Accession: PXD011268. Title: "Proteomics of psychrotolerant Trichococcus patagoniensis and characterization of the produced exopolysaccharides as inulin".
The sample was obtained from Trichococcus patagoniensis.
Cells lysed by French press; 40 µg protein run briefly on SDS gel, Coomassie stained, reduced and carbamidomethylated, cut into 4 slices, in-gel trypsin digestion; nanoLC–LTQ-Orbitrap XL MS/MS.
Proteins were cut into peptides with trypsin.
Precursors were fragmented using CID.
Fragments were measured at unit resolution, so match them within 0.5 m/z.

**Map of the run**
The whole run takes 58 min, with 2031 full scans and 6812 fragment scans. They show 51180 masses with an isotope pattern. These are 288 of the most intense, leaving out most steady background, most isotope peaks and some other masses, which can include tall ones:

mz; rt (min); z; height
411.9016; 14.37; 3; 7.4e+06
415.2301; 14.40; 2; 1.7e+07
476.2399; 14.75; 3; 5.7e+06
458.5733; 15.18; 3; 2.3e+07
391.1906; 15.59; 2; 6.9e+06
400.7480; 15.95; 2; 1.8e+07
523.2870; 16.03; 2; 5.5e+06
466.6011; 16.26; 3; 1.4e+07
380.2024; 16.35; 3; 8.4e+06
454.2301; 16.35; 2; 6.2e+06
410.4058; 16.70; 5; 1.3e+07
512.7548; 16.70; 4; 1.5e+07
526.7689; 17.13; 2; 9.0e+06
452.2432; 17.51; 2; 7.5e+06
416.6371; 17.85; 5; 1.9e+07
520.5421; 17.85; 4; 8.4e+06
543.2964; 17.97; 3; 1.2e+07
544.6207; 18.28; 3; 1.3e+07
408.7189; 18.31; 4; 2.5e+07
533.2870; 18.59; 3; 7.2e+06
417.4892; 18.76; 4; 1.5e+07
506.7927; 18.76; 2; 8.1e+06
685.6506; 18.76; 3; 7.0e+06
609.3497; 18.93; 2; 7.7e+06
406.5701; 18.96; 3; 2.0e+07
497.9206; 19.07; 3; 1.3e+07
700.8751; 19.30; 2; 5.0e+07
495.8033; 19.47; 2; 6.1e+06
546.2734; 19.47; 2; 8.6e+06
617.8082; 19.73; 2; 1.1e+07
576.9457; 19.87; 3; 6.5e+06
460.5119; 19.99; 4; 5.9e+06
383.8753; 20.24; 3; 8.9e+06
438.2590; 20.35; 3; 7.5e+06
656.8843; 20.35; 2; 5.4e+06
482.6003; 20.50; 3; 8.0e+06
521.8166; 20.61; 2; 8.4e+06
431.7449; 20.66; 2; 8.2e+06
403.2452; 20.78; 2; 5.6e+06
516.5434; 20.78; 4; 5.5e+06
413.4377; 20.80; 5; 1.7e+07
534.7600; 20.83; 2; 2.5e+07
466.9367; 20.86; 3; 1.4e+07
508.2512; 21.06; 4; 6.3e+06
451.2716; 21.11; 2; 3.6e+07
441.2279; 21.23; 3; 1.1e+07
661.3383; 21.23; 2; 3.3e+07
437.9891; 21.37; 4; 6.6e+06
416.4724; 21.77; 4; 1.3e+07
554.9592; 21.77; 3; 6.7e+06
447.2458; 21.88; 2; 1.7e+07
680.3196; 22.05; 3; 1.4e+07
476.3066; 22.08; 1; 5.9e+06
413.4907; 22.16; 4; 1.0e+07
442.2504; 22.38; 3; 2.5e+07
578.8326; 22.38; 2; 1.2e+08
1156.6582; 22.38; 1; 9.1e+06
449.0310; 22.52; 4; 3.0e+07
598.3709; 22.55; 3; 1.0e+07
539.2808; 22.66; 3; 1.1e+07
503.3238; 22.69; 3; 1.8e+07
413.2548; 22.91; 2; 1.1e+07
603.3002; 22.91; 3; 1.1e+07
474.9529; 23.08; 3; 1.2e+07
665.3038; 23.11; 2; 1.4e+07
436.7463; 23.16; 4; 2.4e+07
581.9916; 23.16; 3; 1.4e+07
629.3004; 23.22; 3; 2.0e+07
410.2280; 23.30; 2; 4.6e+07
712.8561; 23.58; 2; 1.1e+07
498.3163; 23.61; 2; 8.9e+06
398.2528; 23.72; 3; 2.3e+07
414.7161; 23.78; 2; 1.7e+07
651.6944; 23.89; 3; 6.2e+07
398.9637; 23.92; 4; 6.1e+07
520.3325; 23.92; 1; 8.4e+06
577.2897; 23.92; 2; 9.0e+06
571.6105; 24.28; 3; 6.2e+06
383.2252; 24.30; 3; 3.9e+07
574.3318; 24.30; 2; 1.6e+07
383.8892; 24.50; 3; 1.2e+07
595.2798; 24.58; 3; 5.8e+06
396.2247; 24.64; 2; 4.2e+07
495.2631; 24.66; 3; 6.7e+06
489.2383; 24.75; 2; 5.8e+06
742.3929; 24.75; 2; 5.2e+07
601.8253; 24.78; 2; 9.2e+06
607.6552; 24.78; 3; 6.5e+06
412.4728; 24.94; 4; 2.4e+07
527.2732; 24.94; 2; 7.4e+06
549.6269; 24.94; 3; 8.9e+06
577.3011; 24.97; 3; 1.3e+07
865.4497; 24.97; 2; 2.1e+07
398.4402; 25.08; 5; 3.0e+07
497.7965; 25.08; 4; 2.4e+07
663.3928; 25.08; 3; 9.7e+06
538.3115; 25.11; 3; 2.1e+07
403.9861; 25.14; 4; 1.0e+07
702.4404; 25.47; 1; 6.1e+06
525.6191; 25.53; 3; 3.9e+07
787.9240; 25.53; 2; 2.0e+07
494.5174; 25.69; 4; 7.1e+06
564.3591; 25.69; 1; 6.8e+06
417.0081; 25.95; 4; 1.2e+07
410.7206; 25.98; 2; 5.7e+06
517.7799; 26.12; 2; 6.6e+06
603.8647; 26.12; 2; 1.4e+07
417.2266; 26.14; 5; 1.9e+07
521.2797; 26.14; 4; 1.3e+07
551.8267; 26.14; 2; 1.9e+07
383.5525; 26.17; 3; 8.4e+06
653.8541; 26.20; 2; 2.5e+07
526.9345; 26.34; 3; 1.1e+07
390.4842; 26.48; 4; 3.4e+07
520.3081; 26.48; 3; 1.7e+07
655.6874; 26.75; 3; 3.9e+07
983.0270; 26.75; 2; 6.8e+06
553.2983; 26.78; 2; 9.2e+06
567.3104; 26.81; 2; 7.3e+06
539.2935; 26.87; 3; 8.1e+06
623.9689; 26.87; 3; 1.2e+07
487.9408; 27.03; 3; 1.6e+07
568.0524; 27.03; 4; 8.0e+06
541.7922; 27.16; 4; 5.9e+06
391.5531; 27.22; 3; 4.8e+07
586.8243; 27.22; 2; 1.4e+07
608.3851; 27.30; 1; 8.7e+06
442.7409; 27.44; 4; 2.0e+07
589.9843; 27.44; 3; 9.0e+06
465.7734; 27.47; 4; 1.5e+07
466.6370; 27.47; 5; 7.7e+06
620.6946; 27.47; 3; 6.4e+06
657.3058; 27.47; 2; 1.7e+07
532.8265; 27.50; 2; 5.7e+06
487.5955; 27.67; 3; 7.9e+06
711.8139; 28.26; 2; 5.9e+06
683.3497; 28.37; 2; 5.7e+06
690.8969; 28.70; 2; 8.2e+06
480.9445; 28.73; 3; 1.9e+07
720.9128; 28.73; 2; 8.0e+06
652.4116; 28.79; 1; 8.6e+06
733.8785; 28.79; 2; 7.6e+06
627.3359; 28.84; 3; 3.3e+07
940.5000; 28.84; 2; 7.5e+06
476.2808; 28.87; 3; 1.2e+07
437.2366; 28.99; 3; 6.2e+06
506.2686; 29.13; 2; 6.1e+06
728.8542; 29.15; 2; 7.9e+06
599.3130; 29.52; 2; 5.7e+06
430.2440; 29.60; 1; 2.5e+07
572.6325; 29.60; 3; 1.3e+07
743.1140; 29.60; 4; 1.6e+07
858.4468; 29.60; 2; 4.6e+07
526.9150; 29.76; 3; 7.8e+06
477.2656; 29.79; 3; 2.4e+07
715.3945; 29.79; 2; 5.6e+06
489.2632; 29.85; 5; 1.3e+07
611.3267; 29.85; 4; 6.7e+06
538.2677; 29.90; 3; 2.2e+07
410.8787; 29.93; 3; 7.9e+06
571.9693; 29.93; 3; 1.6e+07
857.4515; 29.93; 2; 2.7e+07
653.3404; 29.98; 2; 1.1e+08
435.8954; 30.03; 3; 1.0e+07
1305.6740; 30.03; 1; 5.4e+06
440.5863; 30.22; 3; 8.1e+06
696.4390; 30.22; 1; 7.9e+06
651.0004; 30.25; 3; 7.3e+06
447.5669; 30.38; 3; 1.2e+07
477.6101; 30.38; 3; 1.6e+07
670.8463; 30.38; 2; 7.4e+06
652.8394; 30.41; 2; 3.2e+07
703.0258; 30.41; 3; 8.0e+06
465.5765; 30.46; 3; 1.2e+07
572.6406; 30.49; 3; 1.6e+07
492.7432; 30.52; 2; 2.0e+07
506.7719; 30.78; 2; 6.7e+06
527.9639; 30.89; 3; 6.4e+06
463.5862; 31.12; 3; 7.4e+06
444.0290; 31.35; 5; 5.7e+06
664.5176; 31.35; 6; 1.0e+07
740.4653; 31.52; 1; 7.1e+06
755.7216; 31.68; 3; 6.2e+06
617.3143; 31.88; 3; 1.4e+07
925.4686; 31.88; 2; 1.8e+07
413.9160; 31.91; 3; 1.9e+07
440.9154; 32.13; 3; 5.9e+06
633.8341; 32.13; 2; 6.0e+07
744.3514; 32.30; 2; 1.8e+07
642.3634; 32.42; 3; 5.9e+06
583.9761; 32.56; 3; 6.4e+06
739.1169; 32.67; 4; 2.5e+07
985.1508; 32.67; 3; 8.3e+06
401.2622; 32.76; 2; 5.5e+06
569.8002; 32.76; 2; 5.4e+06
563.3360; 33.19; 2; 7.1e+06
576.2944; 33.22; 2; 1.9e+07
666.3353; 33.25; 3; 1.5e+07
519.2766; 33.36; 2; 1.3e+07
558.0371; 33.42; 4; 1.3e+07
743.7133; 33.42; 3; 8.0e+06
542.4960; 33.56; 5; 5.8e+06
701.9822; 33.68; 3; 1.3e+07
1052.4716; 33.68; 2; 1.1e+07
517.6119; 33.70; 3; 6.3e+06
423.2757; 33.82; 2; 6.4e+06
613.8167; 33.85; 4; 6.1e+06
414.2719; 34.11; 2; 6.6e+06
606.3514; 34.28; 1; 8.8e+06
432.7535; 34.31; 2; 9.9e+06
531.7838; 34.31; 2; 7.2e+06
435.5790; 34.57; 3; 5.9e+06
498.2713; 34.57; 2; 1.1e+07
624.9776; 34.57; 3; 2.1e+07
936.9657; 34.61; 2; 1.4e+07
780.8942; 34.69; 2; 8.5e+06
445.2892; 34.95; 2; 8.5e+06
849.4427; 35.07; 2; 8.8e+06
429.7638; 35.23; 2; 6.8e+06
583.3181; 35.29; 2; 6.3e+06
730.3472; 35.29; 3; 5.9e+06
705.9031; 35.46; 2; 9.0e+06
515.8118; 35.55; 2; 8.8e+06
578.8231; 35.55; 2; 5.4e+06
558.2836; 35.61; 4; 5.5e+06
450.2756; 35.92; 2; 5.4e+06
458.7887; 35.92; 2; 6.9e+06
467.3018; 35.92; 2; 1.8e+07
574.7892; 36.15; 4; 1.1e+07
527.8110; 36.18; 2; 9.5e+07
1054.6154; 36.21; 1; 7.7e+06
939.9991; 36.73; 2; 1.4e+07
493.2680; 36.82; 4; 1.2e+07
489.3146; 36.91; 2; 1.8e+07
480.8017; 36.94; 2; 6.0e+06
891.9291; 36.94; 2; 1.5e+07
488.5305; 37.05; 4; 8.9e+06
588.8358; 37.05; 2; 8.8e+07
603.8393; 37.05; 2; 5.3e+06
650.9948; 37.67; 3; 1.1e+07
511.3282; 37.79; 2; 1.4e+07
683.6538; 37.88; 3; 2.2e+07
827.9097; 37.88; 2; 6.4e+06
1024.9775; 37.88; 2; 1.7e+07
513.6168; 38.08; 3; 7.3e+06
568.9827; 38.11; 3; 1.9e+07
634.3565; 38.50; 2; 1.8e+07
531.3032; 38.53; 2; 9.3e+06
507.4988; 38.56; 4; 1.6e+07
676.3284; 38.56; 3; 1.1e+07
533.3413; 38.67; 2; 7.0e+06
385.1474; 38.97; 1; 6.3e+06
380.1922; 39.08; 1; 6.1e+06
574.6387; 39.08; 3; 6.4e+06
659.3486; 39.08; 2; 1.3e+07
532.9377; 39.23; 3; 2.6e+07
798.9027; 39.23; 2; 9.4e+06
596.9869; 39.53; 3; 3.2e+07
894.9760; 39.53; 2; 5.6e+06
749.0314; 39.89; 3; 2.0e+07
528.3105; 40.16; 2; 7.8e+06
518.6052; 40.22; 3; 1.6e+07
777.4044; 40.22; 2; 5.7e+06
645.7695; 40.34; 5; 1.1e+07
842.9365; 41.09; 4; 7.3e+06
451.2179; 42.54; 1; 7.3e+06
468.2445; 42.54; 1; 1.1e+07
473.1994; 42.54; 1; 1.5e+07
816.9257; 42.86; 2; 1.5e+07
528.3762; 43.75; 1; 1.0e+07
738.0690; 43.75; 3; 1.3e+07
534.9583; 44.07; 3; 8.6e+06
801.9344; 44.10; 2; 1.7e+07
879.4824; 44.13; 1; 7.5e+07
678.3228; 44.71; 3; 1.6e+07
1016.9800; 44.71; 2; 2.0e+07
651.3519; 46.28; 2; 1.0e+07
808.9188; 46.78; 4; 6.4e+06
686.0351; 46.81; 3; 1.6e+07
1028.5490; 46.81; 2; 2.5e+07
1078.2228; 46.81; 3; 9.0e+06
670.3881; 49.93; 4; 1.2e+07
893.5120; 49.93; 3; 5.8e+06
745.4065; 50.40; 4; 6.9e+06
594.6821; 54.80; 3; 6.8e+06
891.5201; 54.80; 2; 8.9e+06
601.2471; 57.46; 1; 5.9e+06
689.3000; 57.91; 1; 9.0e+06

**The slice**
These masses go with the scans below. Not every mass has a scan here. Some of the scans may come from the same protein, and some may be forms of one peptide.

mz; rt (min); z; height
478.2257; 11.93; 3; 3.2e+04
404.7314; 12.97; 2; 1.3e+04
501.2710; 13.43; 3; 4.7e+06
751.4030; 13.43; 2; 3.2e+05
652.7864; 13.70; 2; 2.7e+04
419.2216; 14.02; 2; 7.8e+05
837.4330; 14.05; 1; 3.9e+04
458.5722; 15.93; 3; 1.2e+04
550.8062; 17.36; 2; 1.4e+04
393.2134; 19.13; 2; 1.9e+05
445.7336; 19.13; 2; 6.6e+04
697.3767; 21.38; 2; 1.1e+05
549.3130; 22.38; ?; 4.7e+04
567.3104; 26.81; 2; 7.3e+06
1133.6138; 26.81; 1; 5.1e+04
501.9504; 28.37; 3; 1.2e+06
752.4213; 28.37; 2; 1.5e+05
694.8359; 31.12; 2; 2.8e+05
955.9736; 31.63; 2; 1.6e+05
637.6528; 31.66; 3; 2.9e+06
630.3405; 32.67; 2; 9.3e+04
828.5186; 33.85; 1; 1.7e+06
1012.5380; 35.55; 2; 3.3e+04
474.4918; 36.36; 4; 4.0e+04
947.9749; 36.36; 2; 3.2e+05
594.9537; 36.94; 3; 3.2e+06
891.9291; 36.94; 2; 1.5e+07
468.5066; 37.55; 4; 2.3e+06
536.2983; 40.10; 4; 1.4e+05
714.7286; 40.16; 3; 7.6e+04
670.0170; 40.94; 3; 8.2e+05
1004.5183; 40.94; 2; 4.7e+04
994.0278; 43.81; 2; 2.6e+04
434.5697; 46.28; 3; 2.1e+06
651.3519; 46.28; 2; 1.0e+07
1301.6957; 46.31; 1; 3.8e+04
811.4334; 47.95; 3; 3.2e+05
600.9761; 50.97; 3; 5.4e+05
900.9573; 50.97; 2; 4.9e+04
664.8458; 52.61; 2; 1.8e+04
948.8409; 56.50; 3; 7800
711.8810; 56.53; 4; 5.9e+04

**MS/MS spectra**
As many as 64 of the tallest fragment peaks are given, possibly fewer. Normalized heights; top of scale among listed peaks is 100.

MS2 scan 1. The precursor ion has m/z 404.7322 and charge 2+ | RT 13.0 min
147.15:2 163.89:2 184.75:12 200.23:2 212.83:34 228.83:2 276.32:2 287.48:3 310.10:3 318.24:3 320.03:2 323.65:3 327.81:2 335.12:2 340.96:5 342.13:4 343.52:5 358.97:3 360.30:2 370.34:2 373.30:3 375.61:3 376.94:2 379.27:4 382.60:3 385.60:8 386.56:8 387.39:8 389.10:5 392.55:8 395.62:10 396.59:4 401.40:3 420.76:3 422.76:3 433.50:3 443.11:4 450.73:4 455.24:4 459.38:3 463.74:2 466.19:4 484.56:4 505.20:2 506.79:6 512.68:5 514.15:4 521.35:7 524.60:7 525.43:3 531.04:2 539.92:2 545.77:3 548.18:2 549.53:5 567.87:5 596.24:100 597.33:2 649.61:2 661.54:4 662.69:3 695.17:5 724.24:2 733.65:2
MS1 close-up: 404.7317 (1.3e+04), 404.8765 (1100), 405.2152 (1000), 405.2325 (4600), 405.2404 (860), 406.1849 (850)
Peptide call: IVAYSGAK
Assignment confidence: 0.80
Other contenders: none of these (prob. 0.20)
Fragment matches: 184.75 a2, 212.83 b2, 395.62 parent-H2O++, 596.24 y6, 597.33 y6 iso1, 695.17 y7

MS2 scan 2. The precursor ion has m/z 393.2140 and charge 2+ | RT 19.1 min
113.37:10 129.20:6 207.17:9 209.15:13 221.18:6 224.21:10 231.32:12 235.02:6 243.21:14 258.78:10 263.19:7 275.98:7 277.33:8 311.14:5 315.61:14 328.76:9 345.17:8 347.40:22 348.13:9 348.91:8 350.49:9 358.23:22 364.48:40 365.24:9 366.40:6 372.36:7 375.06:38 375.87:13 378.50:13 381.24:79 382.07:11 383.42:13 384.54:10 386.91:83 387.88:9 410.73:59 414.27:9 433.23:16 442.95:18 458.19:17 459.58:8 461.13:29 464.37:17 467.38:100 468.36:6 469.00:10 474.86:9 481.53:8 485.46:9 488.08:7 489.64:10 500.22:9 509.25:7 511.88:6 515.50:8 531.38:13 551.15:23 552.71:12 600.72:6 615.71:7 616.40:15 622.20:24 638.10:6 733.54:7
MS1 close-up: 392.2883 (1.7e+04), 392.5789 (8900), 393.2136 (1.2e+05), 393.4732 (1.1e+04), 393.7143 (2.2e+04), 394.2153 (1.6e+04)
Peptide call: unidentified

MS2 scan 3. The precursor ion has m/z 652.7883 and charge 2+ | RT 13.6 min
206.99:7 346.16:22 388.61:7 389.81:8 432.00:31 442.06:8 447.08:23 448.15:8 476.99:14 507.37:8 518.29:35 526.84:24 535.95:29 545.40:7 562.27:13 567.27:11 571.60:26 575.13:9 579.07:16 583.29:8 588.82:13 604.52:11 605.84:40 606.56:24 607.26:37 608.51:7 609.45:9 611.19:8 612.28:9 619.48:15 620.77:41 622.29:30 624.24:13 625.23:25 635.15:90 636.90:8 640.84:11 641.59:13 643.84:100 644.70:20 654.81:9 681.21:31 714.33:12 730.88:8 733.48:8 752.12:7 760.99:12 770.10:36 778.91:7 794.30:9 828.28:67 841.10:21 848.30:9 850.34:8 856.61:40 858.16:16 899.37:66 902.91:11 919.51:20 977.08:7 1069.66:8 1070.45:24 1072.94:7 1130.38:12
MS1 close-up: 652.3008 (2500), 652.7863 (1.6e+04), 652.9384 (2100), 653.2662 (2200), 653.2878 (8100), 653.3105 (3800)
Peptide call: FSGNAM[Oxidation]YATNGR
Assignment confidence: 0.99
Fragment matches: 206.99 a2, 346.16 y3, 447.08 y4, 448.15 y4 iso1, 476.99 b5, 507.37 y9++, 518.29 y5, 535.95 y10++, 624.24 b6, 643.84 parent-H2O++, 681.21 y6, 828.28 y7, 858.16 b8, 899.37 y8, 1070.45 y10, 1130.38 b11

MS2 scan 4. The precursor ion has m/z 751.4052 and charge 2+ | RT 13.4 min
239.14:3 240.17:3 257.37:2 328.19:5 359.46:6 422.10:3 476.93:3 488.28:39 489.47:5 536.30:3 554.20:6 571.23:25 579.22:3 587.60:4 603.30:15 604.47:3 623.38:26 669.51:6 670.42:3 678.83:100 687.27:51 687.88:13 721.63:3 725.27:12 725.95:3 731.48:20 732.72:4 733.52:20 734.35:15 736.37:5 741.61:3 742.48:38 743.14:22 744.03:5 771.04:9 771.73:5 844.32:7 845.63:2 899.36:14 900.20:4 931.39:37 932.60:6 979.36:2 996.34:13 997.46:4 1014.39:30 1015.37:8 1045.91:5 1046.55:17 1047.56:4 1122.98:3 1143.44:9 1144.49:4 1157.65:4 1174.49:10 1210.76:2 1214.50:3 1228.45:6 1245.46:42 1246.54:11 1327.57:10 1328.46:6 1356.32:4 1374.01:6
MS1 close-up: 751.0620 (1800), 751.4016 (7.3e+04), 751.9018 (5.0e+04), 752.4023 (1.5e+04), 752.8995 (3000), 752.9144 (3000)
Peptide call: KQAQDSIKDEAIR
Assignment confidence: 0.99
Fragment matches: 239.14 b2-H2O, 328.19 b3, 488.28 y4, 489.47 y4 iso1, 554.20 b5-NH3, 571.23 b5, 603.30 y5, 604.47 y5 iso1, 623.38 y11++, 687.27 y12++, 731.48 y6, 742.48 parent-H2O++, 771.04 b7, 844.32 y7, 899.36 b8, 900.20 b8 iso1, 931.39 y8, 996.34 b9-H2O, 1014.39 b9, 1015.37 b9 iso1, 1046.55 y9, 1047.56 y9 iso1, 1143.44 b10, 1144.49 b10 iso1, 1174.49 y10, 1214.50 b11, 1228.45 y11-NH3, 1245.46 y11, 1246.54 y11 iso1, 1327.57 b12, 1328.46 b12 iso1

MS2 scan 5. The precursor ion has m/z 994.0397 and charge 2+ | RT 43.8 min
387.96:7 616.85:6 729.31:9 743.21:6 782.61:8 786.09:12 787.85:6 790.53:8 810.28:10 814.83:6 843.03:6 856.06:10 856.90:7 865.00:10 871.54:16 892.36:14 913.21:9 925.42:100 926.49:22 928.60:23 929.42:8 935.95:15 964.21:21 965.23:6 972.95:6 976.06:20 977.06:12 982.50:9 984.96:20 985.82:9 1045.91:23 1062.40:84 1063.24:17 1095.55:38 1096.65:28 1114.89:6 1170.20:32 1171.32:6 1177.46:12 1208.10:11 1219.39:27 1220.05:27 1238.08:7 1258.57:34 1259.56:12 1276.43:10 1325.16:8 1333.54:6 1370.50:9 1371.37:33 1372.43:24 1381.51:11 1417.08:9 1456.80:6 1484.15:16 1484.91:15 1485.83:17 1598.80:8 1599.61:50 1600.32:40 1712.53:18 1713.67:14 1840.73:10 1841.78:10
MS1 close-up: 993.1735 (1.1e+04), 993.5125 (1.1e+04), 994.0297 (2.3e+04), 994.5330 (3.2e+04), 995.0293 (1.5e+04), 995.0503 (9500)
Peptide call: YIFTERN[Deamidated]GIYIIDLQK
Assignment confidence: 0.99
Fragment matches: 387.96 y3, 729.31 y6, 782.61 y13++, 810.28 b6, 856.06 y14++, 892.36 y7, 925.42 b7, 926.49 b7 iso1, 964.21 b8-H2O, 982.50 b8, 984.96 parent-H2O++, 1062.40 y9, 1063.24 y9 iso1, 1095.55 b9, 1096.65 b9 iso1, 1177.46 y10, 1258.57 b10, 1259.56 b10 iso1, 1333.54 y11, 1371.37 b11, 1372.43 b11 iso1, 1456.80 a12, 1599.61 b13, 1840.73 b15, 1841.78 b15 iso1

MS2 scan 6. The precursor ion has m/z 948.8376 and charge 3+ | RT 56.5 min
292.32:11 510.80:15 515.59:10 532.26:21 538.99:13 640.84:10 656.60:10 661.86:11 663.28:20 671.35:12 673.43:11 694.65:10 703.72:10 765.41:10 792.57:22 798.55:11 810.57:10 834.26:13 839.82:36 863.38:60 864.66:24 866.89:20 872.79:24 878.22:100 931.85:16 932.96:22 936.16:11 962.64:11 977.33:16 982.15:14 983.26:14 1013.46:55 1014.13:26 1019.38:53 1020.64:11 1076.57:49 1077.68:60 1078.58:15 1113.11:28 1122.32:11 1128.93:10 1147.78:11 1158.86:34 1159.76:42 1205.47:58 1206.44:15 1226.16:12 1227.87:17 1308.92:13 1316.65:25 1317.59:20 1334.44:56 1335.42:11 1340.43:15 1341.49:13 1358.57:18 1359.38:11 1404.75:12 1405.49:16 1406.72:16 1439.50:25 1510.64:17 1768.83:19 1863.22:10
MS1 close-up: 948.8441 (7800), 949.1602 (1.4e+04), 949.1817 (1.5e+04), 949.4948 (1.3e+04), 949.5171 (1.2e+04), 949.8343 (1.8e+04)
Peptide call: LVDEAYKYMLNVAEEGGVALFVGTKK
Assignment confidence: 0.99
Fragment matches: 532.26 y5, 538.99 y11++, 703.72 y14++, 792.57 y7, 839.82 y23+++, 863.38 y8, 866.89 y17++, 878.22 y24+++, 931.85 y18++, 932.96 b17-H2O++, 962.64 y9, 982.15 b8 or b18-H2O++, 1013.46 y19++, 1019.38 y10, 1076.57 y11, 1077.68 y20++, 1158.86 y21++, 1205.47 y12, 1316.65 y24++, 1334.44 y13, 1335.42 y13 iso1, 1340.43 b11, 1341.49 b11 iso1, 1405.49 y14, 1439.50 b12, 1510.64 b13, 1768.83 b15

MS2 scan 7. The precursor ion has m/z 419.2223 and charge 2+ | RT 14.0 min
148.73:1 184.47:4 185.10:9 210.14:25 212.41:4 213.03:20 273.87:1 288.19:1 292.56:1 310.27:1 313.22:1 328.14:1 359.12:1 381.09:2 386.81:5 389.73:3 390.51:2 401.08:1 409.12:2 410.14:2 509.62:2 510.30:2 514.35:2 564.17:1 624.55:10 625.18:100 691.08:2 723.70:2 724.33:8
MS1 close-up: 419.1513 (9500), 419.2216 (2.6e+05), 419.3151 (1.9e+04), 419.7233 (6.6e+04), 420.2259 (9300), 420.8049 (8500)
Peptide call: LVDEAYK
Assignment confidence: 0.99
Fragment matches: 185.10 a2, 213.03 b2, 381.09 y3, 625.18 y5, 724.33 y6

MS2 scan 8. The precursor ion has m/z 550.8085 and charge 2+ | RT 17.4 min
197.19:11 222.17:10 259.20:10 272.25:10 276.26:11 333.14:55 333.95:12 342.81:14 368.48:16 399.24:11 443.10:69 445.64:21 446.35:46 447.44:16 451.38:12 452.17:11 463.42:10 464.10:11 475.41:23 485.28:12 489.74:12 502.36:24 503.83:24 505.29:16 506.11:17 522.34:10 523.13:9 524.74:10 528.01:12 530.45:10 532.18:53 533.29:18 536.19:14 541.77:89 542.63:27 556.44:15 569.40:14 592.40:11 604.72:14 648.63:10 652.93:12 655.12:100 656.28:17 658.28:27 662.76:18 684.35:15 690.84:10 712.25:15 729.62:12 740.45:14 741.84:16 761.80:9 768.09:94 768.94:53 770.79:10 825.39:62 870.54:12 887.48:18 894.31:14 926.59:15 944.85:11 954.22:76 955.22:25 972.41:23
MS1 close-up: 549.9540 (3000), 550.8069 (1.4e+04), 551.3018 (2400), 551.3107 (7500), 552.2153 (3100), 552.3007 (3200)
Peptide call: GRNDLVIGEK
Assignment confidence: 0.99
Fragment matches: 276.26 y2, 333.14 y3, 443.10 b4, 446.35 y4, 447.44 y4 iso1, 522.34 y9++, 541.77 parent-H2O++, 655.12 b6, 656.28 b6 iso1, 658.28 y6, 825.39 b8, 887.48 y8, 954.22 b9, 955.22 b9 iso1

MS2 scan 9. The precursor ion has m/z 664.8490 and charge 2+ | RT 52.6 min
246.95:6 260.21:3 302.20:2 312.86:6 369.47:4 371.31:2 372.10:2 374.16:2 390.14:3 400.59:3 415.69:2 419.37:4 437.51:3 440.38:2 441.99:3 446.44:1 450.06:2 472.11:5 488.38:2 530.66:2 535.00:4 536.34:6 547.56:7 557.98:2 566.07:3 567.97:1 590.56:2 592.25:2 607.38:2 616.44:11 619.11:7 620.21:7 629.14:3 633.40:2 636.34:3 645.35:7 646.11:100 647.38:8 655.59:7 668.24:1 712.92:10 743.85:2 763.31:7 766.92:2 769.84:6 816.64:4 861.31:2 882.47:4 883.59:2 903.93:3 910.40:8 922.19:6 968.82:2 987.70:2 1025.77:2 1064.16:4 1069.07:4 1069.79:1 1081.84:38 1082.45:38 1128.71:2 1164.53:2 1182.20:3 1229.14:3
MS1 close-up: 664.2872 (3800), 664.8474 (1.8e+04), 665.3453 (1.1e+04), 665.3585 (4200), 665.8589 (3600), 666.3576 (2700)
Peptide call: VFGDFFGLGEIK
Assignment confidence: 0.99
Fragment matches: 246.95 b2, 260.21 y2, 566.07 b5, 616.44 y6, 712.92 b6, 763.31 y7, 910.40 y8, 922.19 b9-H2O, 1082.45 y10, 1164.53 b11-H2O

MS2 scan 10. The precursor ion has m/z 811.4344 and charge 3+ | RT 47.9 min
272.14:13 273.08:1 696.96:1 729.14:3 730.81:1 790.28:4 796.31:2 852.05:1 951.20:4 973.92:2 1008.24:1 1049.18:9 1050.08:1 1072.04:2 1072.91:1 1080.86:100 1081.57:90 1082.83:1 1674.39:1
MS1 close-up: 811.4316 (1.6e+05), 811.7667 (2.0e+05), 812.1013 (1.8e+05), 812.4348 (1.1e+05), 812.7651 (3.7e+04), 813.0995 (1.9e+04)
Peptide call: FLGGIKDMPRIPDVM[Oxidation]FIVDPR
Assignment confidence: 0.35
Other contenders: FLGGIKDM[Oxidation]PRIPDVMFIVDPR (prob. 0.25); none of these (prob. 0.40)
The doubt is over which residue is modified.
Fragment matches, taking the likeliest candidate: 272.14 y2, 1049.18 y18-H2O++, 1080.86 b19++

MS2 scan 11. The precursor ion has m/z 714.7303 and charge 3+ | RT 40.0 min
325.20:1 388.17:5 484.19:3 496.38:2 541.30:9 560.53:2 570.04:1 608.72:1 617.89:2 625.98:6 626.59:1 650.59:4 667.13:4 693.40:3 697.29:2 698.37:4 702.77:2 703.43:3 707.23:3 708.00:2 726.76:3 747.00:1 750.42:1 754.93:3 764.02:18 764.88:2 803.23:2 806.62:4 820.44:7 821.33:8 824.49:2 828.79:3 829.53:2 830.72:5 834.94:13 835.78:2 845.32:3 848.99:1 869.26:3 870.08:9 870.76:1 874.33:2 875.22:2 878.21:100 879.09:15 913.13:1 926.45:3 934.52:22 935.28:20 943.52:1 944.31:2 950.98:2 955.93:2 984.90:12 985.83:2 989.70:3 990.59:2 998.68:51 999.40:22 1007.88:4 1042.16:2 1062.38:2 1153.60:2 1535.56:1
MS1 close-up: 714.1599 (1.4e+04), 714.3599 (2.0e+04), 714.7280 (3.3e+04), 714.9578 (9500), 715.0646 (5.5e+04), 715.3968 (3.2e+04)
Peptide call: RYIFTERNGIYIIDLQK
Assignment confidence: 0.99
Fragment matches: 388.17 y3, 625.98 b10++, 667.13 y11++, 698.37 b11-H2O++, 707.23 b11++, 754.93 b12-H2O++, 764.02 b12++, 820.44 b13++, 878.21 b14++, 934.52 b15++, 984.90 y16-H2O++ or y16-NH3++, 989.70 b16-H2O++, 998.68 b16++

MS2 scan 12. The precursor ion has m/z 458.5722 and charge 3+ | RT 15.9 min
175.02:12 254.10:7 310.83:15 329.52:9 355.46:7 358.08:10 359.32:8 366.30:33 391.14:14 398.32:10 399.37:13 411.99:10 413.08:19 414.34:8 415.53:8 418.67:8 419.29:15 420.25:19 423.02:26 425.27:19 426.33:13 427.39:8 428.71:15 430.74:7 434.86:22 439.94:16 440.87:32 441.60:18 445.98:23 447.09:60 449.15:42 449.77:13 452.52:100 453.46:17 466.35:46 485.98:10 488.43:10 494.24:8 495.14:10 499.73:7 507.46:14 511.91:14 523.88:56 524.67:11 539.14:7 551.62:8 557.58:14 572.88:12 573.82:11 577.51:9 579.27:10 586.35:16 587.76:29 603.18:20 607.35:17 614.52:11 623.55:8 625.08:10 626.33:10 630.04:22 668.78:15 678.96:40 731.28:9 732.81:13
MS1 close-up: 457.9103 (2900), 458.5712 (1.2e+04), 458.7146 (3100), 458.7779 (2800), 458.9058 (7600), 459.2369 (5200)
Against scan 4, the neutral mass is about 128.10 Da lighter. Recurring here: scan 4's y4, y5, y6 and y11++.
Peptide call: QAQDSIKDEAIR
Assignment confidence: 0.99
Fragment matches: 175.02 y1, 366.30 y6++, 423.02 y7++, 452.52 parent-H2O+++, 466.35 y8++, 488.43 y4, 523.88 y9++, 587.76 y10++, 603.18 y5, 623.55 y11++, 731.28 y6

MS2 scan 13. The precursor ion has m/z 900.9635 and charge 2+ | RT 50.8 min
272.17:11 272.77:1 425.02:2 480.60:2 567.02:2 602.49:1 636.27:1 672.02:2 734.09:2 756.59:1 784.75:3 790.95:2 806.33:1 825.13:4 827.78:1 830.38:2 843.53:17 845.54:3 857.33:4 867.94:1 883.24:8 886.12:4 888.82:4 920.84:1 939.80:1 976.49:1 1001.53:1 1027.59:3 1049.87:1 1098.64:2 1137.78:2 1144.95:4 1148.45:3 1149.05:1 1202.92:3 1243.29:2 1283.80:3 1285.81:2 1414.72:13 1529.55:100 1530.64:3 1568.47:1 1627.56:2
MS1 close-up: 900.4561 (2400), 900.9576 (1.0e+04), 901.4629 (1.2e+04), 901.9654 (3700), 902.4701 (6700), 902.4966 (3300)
Peptide call: DMPRIPDVMFIVDPR
Assignment confidence: 0.90
Fragment matches: 272.17 y2, 843.53 y14++, 1027.59 a9, 1283.80 y11-H2O, 1414.72 b12, 1529.55 b13, 1530.64 b13 iso1

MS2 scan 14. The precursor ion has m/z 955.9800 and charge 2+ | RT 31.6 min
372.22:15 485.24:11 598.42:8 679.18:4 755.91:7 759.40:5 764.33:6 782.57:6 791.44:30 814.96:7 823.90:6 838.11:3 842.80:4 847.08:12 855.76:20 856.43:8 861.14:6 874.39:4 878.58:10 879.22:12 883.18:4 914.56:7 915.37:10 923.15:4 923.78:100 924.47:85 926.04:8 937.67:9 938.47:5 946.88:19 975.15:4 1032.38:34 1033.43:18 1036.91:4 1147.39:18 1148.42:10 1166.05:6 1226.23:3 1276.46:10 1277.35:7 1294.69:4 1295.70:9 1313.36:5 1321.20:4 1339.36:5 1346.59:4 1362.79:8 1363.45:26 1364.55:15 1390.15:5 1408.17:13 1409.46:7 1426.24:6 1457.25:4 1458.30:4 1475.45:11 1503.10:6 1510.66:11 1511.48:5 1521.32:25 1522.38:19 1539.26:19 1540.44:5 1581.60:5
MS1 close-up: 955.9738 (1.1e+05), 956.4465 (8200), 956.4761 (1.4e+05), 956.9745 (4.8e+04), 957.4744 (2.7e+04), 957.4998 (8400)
Peptide call: SIEAM[Oxidation]SEDGTFELLPKK
Assignment confidence: 0.99
Fragment matches: 372.22 y3, 485.24 y4, 598.42 y5, 755.91 y13++, 791.44 y14++, 855.76 y15++, 861.14 b8-H2O, 874.39 y7, 879.22 b8, 946.88 parent-H2O++, 1032.38 y9, 1033.43 y9 iso1, 1147.39 y10, 1148.42 y10 iso1, 1276.46 y11, 1277.35 y11 iso1, 1313.36 b12, 1346.59 y12-NH3, 1363.45 y12, 1364.55 y12 iso1, 1426.24 b13, 1510.66 y13, 1521.32 b14-H2O, 1522.38 b14-H2O iso1, 1539.26 b14, 1540.44 b14 iso1, 1581.60 y14

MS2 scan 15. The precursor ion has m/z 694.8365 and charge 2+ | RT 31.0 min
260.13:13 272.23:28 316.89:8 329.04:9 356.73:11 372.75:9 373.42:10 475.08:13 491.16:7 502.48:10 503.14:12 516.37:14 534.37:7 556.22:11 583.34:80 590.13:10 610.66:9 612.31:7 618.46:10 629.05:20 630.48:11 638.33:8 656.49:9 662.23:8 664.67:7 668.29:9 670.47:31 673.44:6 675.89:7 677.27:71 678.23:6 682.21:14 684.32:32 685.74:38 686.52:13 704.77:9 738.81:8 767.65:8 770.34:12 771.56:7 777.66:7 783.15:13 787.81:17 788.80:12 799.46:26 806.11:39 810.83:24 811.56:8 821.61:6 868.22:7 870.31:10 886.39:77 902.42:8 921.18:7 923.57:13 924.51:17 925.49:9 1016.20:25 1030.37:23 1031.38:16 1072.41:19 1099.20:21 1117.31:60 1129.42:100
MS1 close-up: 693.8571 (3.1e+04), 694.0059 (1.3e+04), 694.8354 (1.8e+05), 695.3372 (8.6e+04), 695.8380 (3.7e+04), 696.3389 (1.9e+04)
Peptide call: MQGWSDTPLTPR
Assignment confidence: 0.99
Fragment matches: 260.13 b2, 272.23 y2, 316.89 b3, 475.08 a4, 503.14 b4, 583.34 y5, 590.13 b5, 684.32 y6, 685.74 parent-H2O++, 799.46 y7, 806.11 b7, 868.22 y8-H2O, 886.39 y8, 1016.20 b9, 1072.41 y9, 1117.31 b10, 1129.42 y10

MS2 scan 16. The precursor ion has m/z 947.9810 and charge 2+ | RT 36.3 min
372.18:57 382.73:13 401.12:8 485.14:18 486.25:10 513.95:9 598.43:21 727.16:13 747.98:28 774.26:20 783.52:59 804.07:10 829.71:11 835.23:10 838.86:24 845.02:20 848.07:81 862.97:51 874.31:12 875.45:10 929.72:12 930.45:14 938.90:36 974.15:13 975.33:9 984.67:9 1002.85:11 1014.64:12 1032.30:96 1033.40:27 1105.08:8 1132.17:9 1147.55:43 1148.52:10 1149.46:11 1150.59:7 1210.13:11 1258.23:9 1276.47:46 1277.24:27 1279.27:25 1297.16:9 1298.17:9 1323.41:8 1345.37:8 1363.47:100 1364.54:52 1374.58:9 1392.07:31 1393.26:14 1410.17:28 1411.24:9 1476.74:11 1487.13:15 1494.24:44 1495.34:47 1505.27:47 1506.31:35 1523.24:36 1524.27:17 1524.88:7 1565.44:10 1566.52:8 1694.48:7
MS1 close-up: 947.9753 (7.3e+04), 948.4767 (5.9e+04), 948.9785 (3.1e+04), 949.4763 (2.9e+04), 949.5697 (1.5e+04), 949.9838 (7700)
Against scan 14, the neutral mass is about 16.00 Da lighter. Shared peaks include that scan's y3, y4, y7, y9, y10, y11 and y12. Shifted by that mass: that scan's b8 to 862.97, b12 to 1297.16, b13 to 1410.17, b14 to 1523.24, y14 to 1565.44.
Peptide call: SIEAMSEDGTFELLPKK
Assignment confidence: 0.99
Fragment matches: 372.18 y3, 401.12 b4, 485.14 y4, 513.95 b5-H2O, 727.16 y6, 747.98 b7, 774.26 y14-H2O++, 783.52 y14++, 838.86 y15-H2O++, 845.02 b8-H2O, 848.07 y15++, 862.97 b8, 874.31 y7, 938.90 parent-H2O++, 1032.30 y9, 1033.40 y9 iso1, 1147.55 y10, 1148.52 y10 iso1, 1276.47 y11, 1279.27 b12-H2O, 1297.16 b12, 1298.17 b12 iso1, 1345.37 y12-H2O, 1363.47 y12, 1364.54 y12 iso1, 1410.17 b13, 1411.24 b13 iso1, 1523.24 b14, 1524.27 b14 iso1, 1565.44 y14, 1566.52 y14 iso1, 1694.48 y15

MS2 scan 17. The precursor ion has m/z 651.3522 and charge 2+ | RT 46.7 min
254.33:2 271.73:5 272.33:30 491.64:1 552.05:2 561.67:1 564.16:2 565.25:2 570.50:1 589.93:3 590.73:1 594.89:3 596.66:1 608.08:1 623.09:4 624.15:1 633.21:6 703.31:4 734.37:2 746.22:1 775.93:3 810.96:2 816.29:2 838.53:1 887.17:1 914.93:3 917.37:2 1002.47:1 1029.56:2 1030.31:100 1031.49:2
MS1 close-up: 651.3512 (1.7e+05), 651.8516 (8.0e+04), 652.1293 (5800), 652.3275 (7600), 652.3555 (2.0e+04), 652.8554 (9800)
Peptide call: IPDVMFIVDPR
Assignment confidence: 0.95
Fragment matches: 272.33 y2, 594.89 y10++, 703.31 b6, 816.29 b7, 1030.31 b9, 1031.49 b9 iso1

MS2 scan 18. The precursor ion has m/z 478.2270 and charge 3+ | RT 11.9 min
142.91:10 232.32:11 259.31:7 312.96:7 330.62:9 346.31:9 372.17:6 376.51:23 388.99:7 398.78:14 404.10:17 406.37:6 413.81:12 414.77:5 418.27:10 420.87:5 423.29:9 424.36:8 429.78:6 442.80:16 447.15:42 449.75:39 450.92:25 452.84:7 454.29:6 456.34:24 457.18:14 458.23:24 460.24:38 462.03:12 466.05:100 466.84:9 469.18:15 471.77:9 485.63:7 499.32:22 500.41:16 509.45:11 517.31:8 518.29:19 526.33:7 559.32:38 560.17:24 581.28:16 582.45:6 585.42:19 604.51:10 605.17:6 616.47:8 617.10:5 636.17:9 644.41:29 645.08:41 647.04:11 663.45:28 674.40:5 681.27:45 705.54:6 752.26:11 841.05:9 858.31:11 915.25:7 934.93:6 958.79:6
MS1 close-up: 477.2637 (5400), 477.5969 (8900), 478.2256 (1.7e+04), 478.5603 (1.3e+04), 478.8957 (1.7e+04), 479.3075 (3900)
Compared with scan 3, this peptide measures about 128.10 Da heavier. The peaks in common include that scan's y3, y4, y5 and y6. Shifted by that mass: that scan's b5 to 605.17 (b6 here), b6 to 752.26 (b7 here).
Peptide call: KFSGNAM[Oxidation]YATNGR
Assignment confidence: 0.95
Fragment matches: 232.32 y2, 346.31 y3, 376.51 b7++, 447.15 y4, 458.23 b8++, 518.29 y5, 605.17 b6, 681.27 y6, 752.26 b7, 915.25 b8

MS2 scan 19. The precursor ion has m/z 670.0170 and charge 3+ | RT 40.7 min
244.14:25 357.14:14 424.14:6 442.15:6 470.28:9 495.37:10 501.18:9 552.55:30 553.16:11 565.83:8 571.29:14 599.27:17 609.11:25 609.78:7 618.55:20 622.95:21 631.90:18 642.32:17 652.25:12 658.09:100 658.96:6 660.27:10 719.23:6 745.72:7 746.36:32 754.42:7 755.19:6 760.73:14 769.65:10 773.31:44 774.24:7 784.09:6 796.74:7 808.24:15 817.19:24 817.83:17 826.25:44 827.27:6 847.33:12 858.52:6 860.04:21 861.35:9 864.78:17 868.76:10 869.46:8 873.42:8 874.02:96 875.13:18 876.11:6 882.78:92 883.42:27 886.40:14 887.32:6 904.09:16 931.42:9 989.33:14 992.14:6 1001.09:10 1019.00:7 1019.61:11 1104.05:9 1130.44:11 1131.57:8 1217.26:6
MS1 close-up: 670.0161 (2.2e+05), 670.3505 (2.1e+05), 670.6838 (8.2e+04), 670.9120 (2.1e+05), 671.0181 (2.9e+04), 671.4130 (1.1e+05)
Peptide call: LKSIEAMSEDGTFELLPK
Assignment confidence: 0.99
Fragment matches: 244.14 y2, 357.14 y3, 442.15 b4, 470.28 y4, 495.37 b9++, 501.18 y9-H2O++, 552.55 b10++, 565.83 y10-H2O++, 571.29 b5, 599.27 y5, 618.55 y11++, 631.90 b12++, 642.32 b6, 719.23 y13++, 746.36 y6, 760.73 b14-H2O++, 769.65 b14++, 773.31 b7, 774.24 b7 iso1, 784.09 y14++, 817.83 b15-NH3++ or b15-H2O++, 826.25 b15++, 847.33 y7, 874.02 b16-H2O++, 882.78 b16++, 886.40 y8-H2O, 887.32 y8-H2O iso1, 931.42 b17++, 989.33 b9, 1130.44 y10-H2O, 1131.57 y10-H2O iso1

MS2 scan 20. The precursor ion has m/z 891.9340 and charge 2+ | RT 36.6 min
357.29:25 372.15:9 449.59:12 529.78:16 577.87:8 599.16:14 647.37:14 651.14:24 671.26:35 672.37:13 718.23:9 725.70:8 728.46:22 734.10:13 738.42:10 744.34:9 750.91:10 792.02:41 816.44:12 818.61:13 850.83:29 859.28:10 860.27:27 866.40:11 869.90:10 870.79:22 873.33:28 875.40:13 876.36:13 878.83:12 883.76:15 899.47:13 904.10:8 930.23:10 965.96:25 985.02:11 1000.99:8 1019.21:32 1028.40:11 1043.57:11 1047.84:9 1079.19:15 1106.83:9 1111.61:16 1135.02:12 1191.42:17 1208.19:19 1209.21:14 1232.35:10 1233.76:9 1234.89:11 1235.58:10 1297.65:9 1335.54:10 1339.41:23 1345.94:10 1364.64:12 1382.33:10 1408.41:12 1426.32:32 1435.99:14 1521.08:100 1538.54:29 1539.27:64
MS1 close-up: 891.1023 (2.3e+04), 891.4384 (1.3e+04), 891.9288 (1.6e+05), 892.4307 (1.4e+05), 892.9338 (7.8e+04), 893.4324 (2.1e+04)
Compared with scan 14, the neutral mass is about 128.09 Da lighter. Shared peaks include that scan's b13 and b14. Shifted by that mass, divided by the ion's charge: scan 14's y9 to 904.10 (y8 here), y10 to 1019.21 (y9 here), y12 to 1235.58 (y11 here), y13 to 1382.33 (y12 here), y15++ to 792.02 (y14++ here).
Peptide call: SIEAM[Oxidation]SEDGTFELLPK
Assignment confidence: 0.99
Fragment matches: 599.16 y5, 792.02 y14++, 904.10 y8, 1019.21 y9, 1235.58 y11, 1382.33 y12, 1408.41 b13-H2O, 1426.32 b13, 1539.27 b14

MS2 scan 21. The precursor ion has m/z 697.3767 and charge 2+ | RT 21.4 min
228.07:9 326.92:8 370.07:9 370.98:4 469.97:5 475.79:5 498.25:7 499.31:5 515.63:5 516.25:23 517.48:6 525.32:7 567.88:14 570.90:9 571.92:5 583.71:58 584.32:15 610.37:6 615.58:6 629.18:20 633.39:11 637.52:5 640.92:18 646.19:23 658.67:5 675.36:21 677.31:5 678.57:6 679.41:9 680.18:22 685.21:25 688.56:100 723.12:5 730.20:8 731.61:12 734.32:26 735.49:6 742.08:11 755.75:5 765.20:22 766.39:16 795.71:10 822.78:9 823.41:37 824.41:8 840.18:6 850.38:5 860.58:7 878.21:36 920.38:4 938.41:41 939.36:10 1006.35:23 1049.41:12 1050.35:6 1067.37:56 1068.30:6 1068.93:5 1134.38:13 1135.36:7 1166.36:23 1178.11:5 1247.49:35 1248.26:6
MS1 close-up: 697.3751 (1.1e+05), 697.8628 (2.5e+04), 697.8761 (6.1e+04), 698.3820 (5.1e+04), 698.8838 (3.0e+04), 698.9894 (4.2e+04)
Peptide call: LNVEDGHIQQLK
Assignment confidence: 0.99
Fragment matches: 228.07 b2, 326.92 b3, 370.07 y3-H2O, 498.25 y4-H2O, 516.25 y4, 567.88 b10++, 570.90 b5, 583.71 y10++, 629.18 y5, 640.92 y11++, 688.56 parent-H2O++, 765.20 b7, 823.41 y7, 824.41 y7 iso1, 850.38 a8, 878.21 b8, 920.38 y8-H2O, 938.41 y8, 939.36 y8 iso1, 1006.35 b9, 1049.41 y9-H2O, 1067.37 y9, 1068.30 y9 iso1, 1134.38 b10, 1135.36 b10 iso1, 1166.36 y10, 1247.49 b11

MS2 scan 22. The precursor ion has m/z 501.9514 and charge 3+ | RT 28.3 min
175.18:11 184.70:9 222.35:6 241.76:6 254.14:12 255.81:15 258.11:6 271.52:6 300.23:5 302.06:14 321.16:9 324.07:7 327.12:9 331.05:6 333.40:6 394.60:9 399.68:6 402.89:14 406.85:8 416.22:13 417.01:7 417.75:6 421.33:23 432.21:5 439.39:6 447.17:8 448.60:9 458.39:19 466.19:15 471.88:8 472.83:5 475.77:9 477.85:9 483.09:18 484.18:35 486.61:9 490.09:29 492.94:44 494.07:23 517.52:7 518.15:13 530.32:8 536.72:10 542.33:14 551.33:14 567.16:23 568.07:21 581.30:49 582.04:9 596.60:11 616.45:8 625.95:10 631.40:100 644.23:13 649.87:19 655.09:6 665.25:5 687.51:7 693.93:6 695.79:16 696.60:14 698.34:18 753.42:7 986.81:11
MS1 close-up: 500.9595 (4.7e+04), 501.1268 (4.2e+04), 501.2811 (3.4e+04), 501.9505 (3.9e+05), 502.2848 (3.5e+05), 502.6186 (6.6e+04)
Peptide call: LEKFLGGIKDMPR
Assignment confidence: 0.99
Fragment matches: 175.18 y1, 254.14 y2-H2O or y6+++, 399.68 y7-H2O++, 402.89 y3, 518.15 y4 or b4, 542.33 b10-H2O++, 551.33 b10++, 567.16 y10++, 631.40 y11++ or b5, 665.25 b12++, 695.79 y12++

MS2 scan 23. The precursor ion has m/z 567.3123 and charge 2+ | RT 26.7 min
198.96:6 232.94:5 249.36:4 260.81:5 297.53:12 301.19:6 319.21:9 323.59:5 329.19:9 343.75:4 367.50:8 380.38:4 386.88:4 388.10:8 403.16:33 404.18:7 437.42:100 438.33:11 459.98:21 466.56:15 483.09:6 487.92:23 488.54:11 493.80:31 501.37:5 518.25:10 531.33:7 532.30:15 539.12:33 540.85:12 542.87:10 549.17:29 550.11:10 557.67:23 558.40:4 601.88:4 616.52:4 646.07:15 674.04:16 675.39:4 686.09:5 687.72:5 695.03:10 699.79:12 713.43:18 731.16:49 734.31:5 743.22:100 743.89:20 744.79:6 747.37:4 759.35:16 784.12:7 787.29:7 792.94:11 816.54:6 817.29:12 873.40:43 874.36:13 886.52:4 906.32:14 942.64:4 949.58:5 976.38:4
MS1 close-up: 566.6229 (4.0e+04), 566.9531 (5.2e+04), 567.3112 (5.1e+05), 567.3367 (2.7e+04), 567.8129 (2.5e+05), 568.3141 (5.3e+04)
Peptide call: FLGGIKDMPR
Assignment confidence: 0.99
Fragment matches: 232.94 a2, 323.59 y5++, 403.16 y3, 404.18 y3 iso1, 437.42 y8++, 493.80 y9++, 518.25 y4, 646.07 y5, 731.16 b7, 759.35 y6, 873.40 y8, 874.36 y8 iso1

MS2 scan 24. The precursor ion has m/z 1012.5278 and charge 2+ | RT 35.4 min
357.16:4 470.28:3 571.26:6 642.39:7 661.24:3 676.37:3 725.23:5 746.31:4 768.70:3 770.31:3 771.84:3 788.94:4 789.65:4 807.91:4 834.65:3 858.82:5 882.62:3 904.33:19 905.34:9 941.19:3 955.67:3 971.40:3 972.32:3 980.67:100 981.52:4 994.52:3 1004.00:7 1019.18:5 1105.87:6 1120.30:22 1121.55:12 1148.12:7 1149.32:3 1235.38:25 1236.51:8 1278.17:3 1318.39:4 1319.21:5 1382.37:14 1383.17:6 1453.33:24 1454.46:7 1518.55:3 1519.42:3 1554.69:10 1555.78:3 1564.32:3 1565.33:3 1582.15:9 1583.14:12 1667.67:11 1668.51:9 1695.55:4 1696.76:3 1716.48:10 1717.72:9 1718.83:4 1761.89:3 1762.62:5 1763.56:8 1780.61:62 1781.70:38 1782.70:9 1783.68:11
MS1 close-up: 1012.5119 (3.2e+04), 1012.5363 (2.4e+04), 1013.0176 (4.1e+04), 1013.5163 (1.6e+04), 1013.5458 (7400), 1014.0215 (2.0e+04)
Against scan 19, this peptide measures about 16.01 Da heavier. Recurring here: scan 19's b5, b6, y3, y4 and y6.
Peptide call: LKSIEAM[Oxidation]SEDGTFELLPK
Assignment confidence: 0.90
Fragment matches: 357.16 y3, 470.28 y4, 571.26 b5, 642.39 b6, 746.31 y6, 904.33 y8, 905.34 y8 iso1, 1120.30 b10, 1235.38 y11, 1236.51 y11 iso1, 1382.37 y12, 1453.33 y13, 1454.46 y13 iso1, 1554.69 b14, 1555.78 b14 iso1, 1667.67 b15, 1668.51 b15 iso1, 1695.55 y15, 1762.62 b16-H2O, 1763.56 b16-NH3, 1780.61 b16, 1781.70 b16 iso1

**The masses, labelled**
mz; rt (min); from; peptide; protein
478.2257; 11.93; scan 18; KFSGNAM[Oxidation]YATNGR; lipoate--protein ligase (A0A2T5IQX7)
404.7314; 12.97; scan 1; IVAYSGAK (uncertain); NAD(P)-dependent dehydrogenase (Short-subunit alcohol dehydrogenase family) (A0A2T5IPD9), if the peptide is right
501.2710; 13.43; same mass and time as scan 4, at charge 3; KQAQDSIKDEAIR; rpsB
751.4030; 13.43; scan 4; KQAQDSIKDEAIR; rpsB
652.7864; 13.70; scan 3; FSGNAM[Oxidation]YATNGR; lipoate--protein ligase (A0A2T5IQX7)
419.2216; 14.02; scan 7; LVDEAYK; rpsB
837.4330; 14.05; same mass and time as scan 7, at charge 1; LVDEAYK; rpsB
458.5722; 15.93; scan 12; QAQDSIKDEAIR; rpsB
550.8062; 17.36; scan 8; GRNDLVIGEK; lipoate--protein ligase (A0A2T5IQX7)
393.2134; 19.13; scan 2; not assigned; -
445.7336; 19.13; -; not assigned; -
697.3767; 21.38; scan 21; LNVEDGHIQQLK; lipoate--protein ligase (A0A2T5IQX7)
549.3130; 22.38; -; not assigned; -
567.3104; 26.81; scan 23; FLGGIKDMPR; rpsB
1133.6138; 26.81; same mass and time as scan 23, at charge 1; FLGGIKDMPR; rpsB
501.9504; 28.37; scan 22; LEKFLGGIKDMPR; rpsB
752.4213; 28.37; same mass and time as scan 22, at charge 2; LEKFLGGIKDMPR; rpsB
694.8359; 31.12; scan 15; MQGWSDTPLTPR; Putative phosphoglycerate mutase (A0A2T5IN77)
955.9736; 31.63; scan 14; SIEAM[Oxidation]SEDGTFELLPKK; rpsB
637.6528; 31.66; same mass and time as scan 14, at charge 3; SIEAM[Oxidation]SEDGTFELLPKK; rpsB
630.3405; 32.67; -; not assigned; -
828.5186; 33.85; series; probably an ethoxylated polymer, one of a series 44.026 Da apart in neutral mass; -
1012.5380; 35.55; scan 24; LKSIEAM[Oxidation]SEDGTFELLPK; rpsB
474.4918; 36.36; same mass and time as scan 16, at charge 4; SIEAMSEDGTFELLPKK; rpsB
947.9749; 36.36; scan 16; SIEAMSEDGTFELLPKK; rpsB
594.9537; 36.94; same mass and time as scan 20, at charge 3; SIEAM[Oxidation]SEDGTFELLPK; rpsB
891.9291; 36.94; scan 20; SIEAM[Oxidation]SEDGTFELLPK; rpsB
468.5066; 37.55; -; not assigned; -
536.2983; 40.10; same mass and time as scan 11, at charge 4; RYIFTERNGIYIIDLQK; rpsB
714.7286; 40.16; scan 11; RYIFTERNGIYIIDLQK; rpsB
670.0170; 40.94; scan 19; LKSIEAMSEDGTFELLPK; rpsB
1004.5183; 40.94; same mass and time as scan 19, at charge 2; LKSIEAMSEDGTFELLPK; rpsB
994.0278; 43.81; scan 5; YIFTERN[Deamidated]GIYIIDLQK; rpsB
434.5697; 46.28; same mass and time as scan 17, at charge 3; IPDVMFIVDPR; rpsB
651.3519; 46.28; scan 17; IPDVMFIVDPR; rpsB
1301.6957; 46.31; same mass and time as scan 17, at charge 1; IPDVMFIVDPR; rpsB
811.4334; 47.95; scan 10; FLGGIKDMPRIPDVM[Oxidation]FIVDPR (only a guess); rpsB, if the peptide is right
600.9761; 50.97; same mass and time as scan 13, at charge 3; DMPRIPDVMFIVDPR; rpsB
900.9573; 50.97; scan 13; DMPRIPDVMFIVDPR; rpsB
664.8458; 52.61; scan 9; VFGDFFGLGEIK; lipoate--protein ligase (A0A2T5IQX7)
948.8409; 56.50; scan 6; LVDEAYKYMLNVAEEGGVALFVGTKK; rpsB
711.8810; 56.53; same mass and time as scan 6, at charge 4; LVDEAYKYMLNVAEEGGVALFVGTKK; rpsB

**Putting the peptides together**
- Scans 3, 8, 9, 18 and 21: 5 peptides of lipoate--protein ligase (C8U37_10170, A0A2T5IQX7). These scans cover residues 122-144 and 270-293 of its 335 residues.
- Scans 4, 5, 6, 7, 11, 12, 13, 14, 16, 17, 19, 20, 22, 23 and 24: 13 peptides of Small ribosomal subunit protein uS2 (rpsB, A0A2T5IKB4). These scans cover residues 29-45, 49-86, 114-132 and 144-167 of its 261 residues. Scan 10 may belong here too.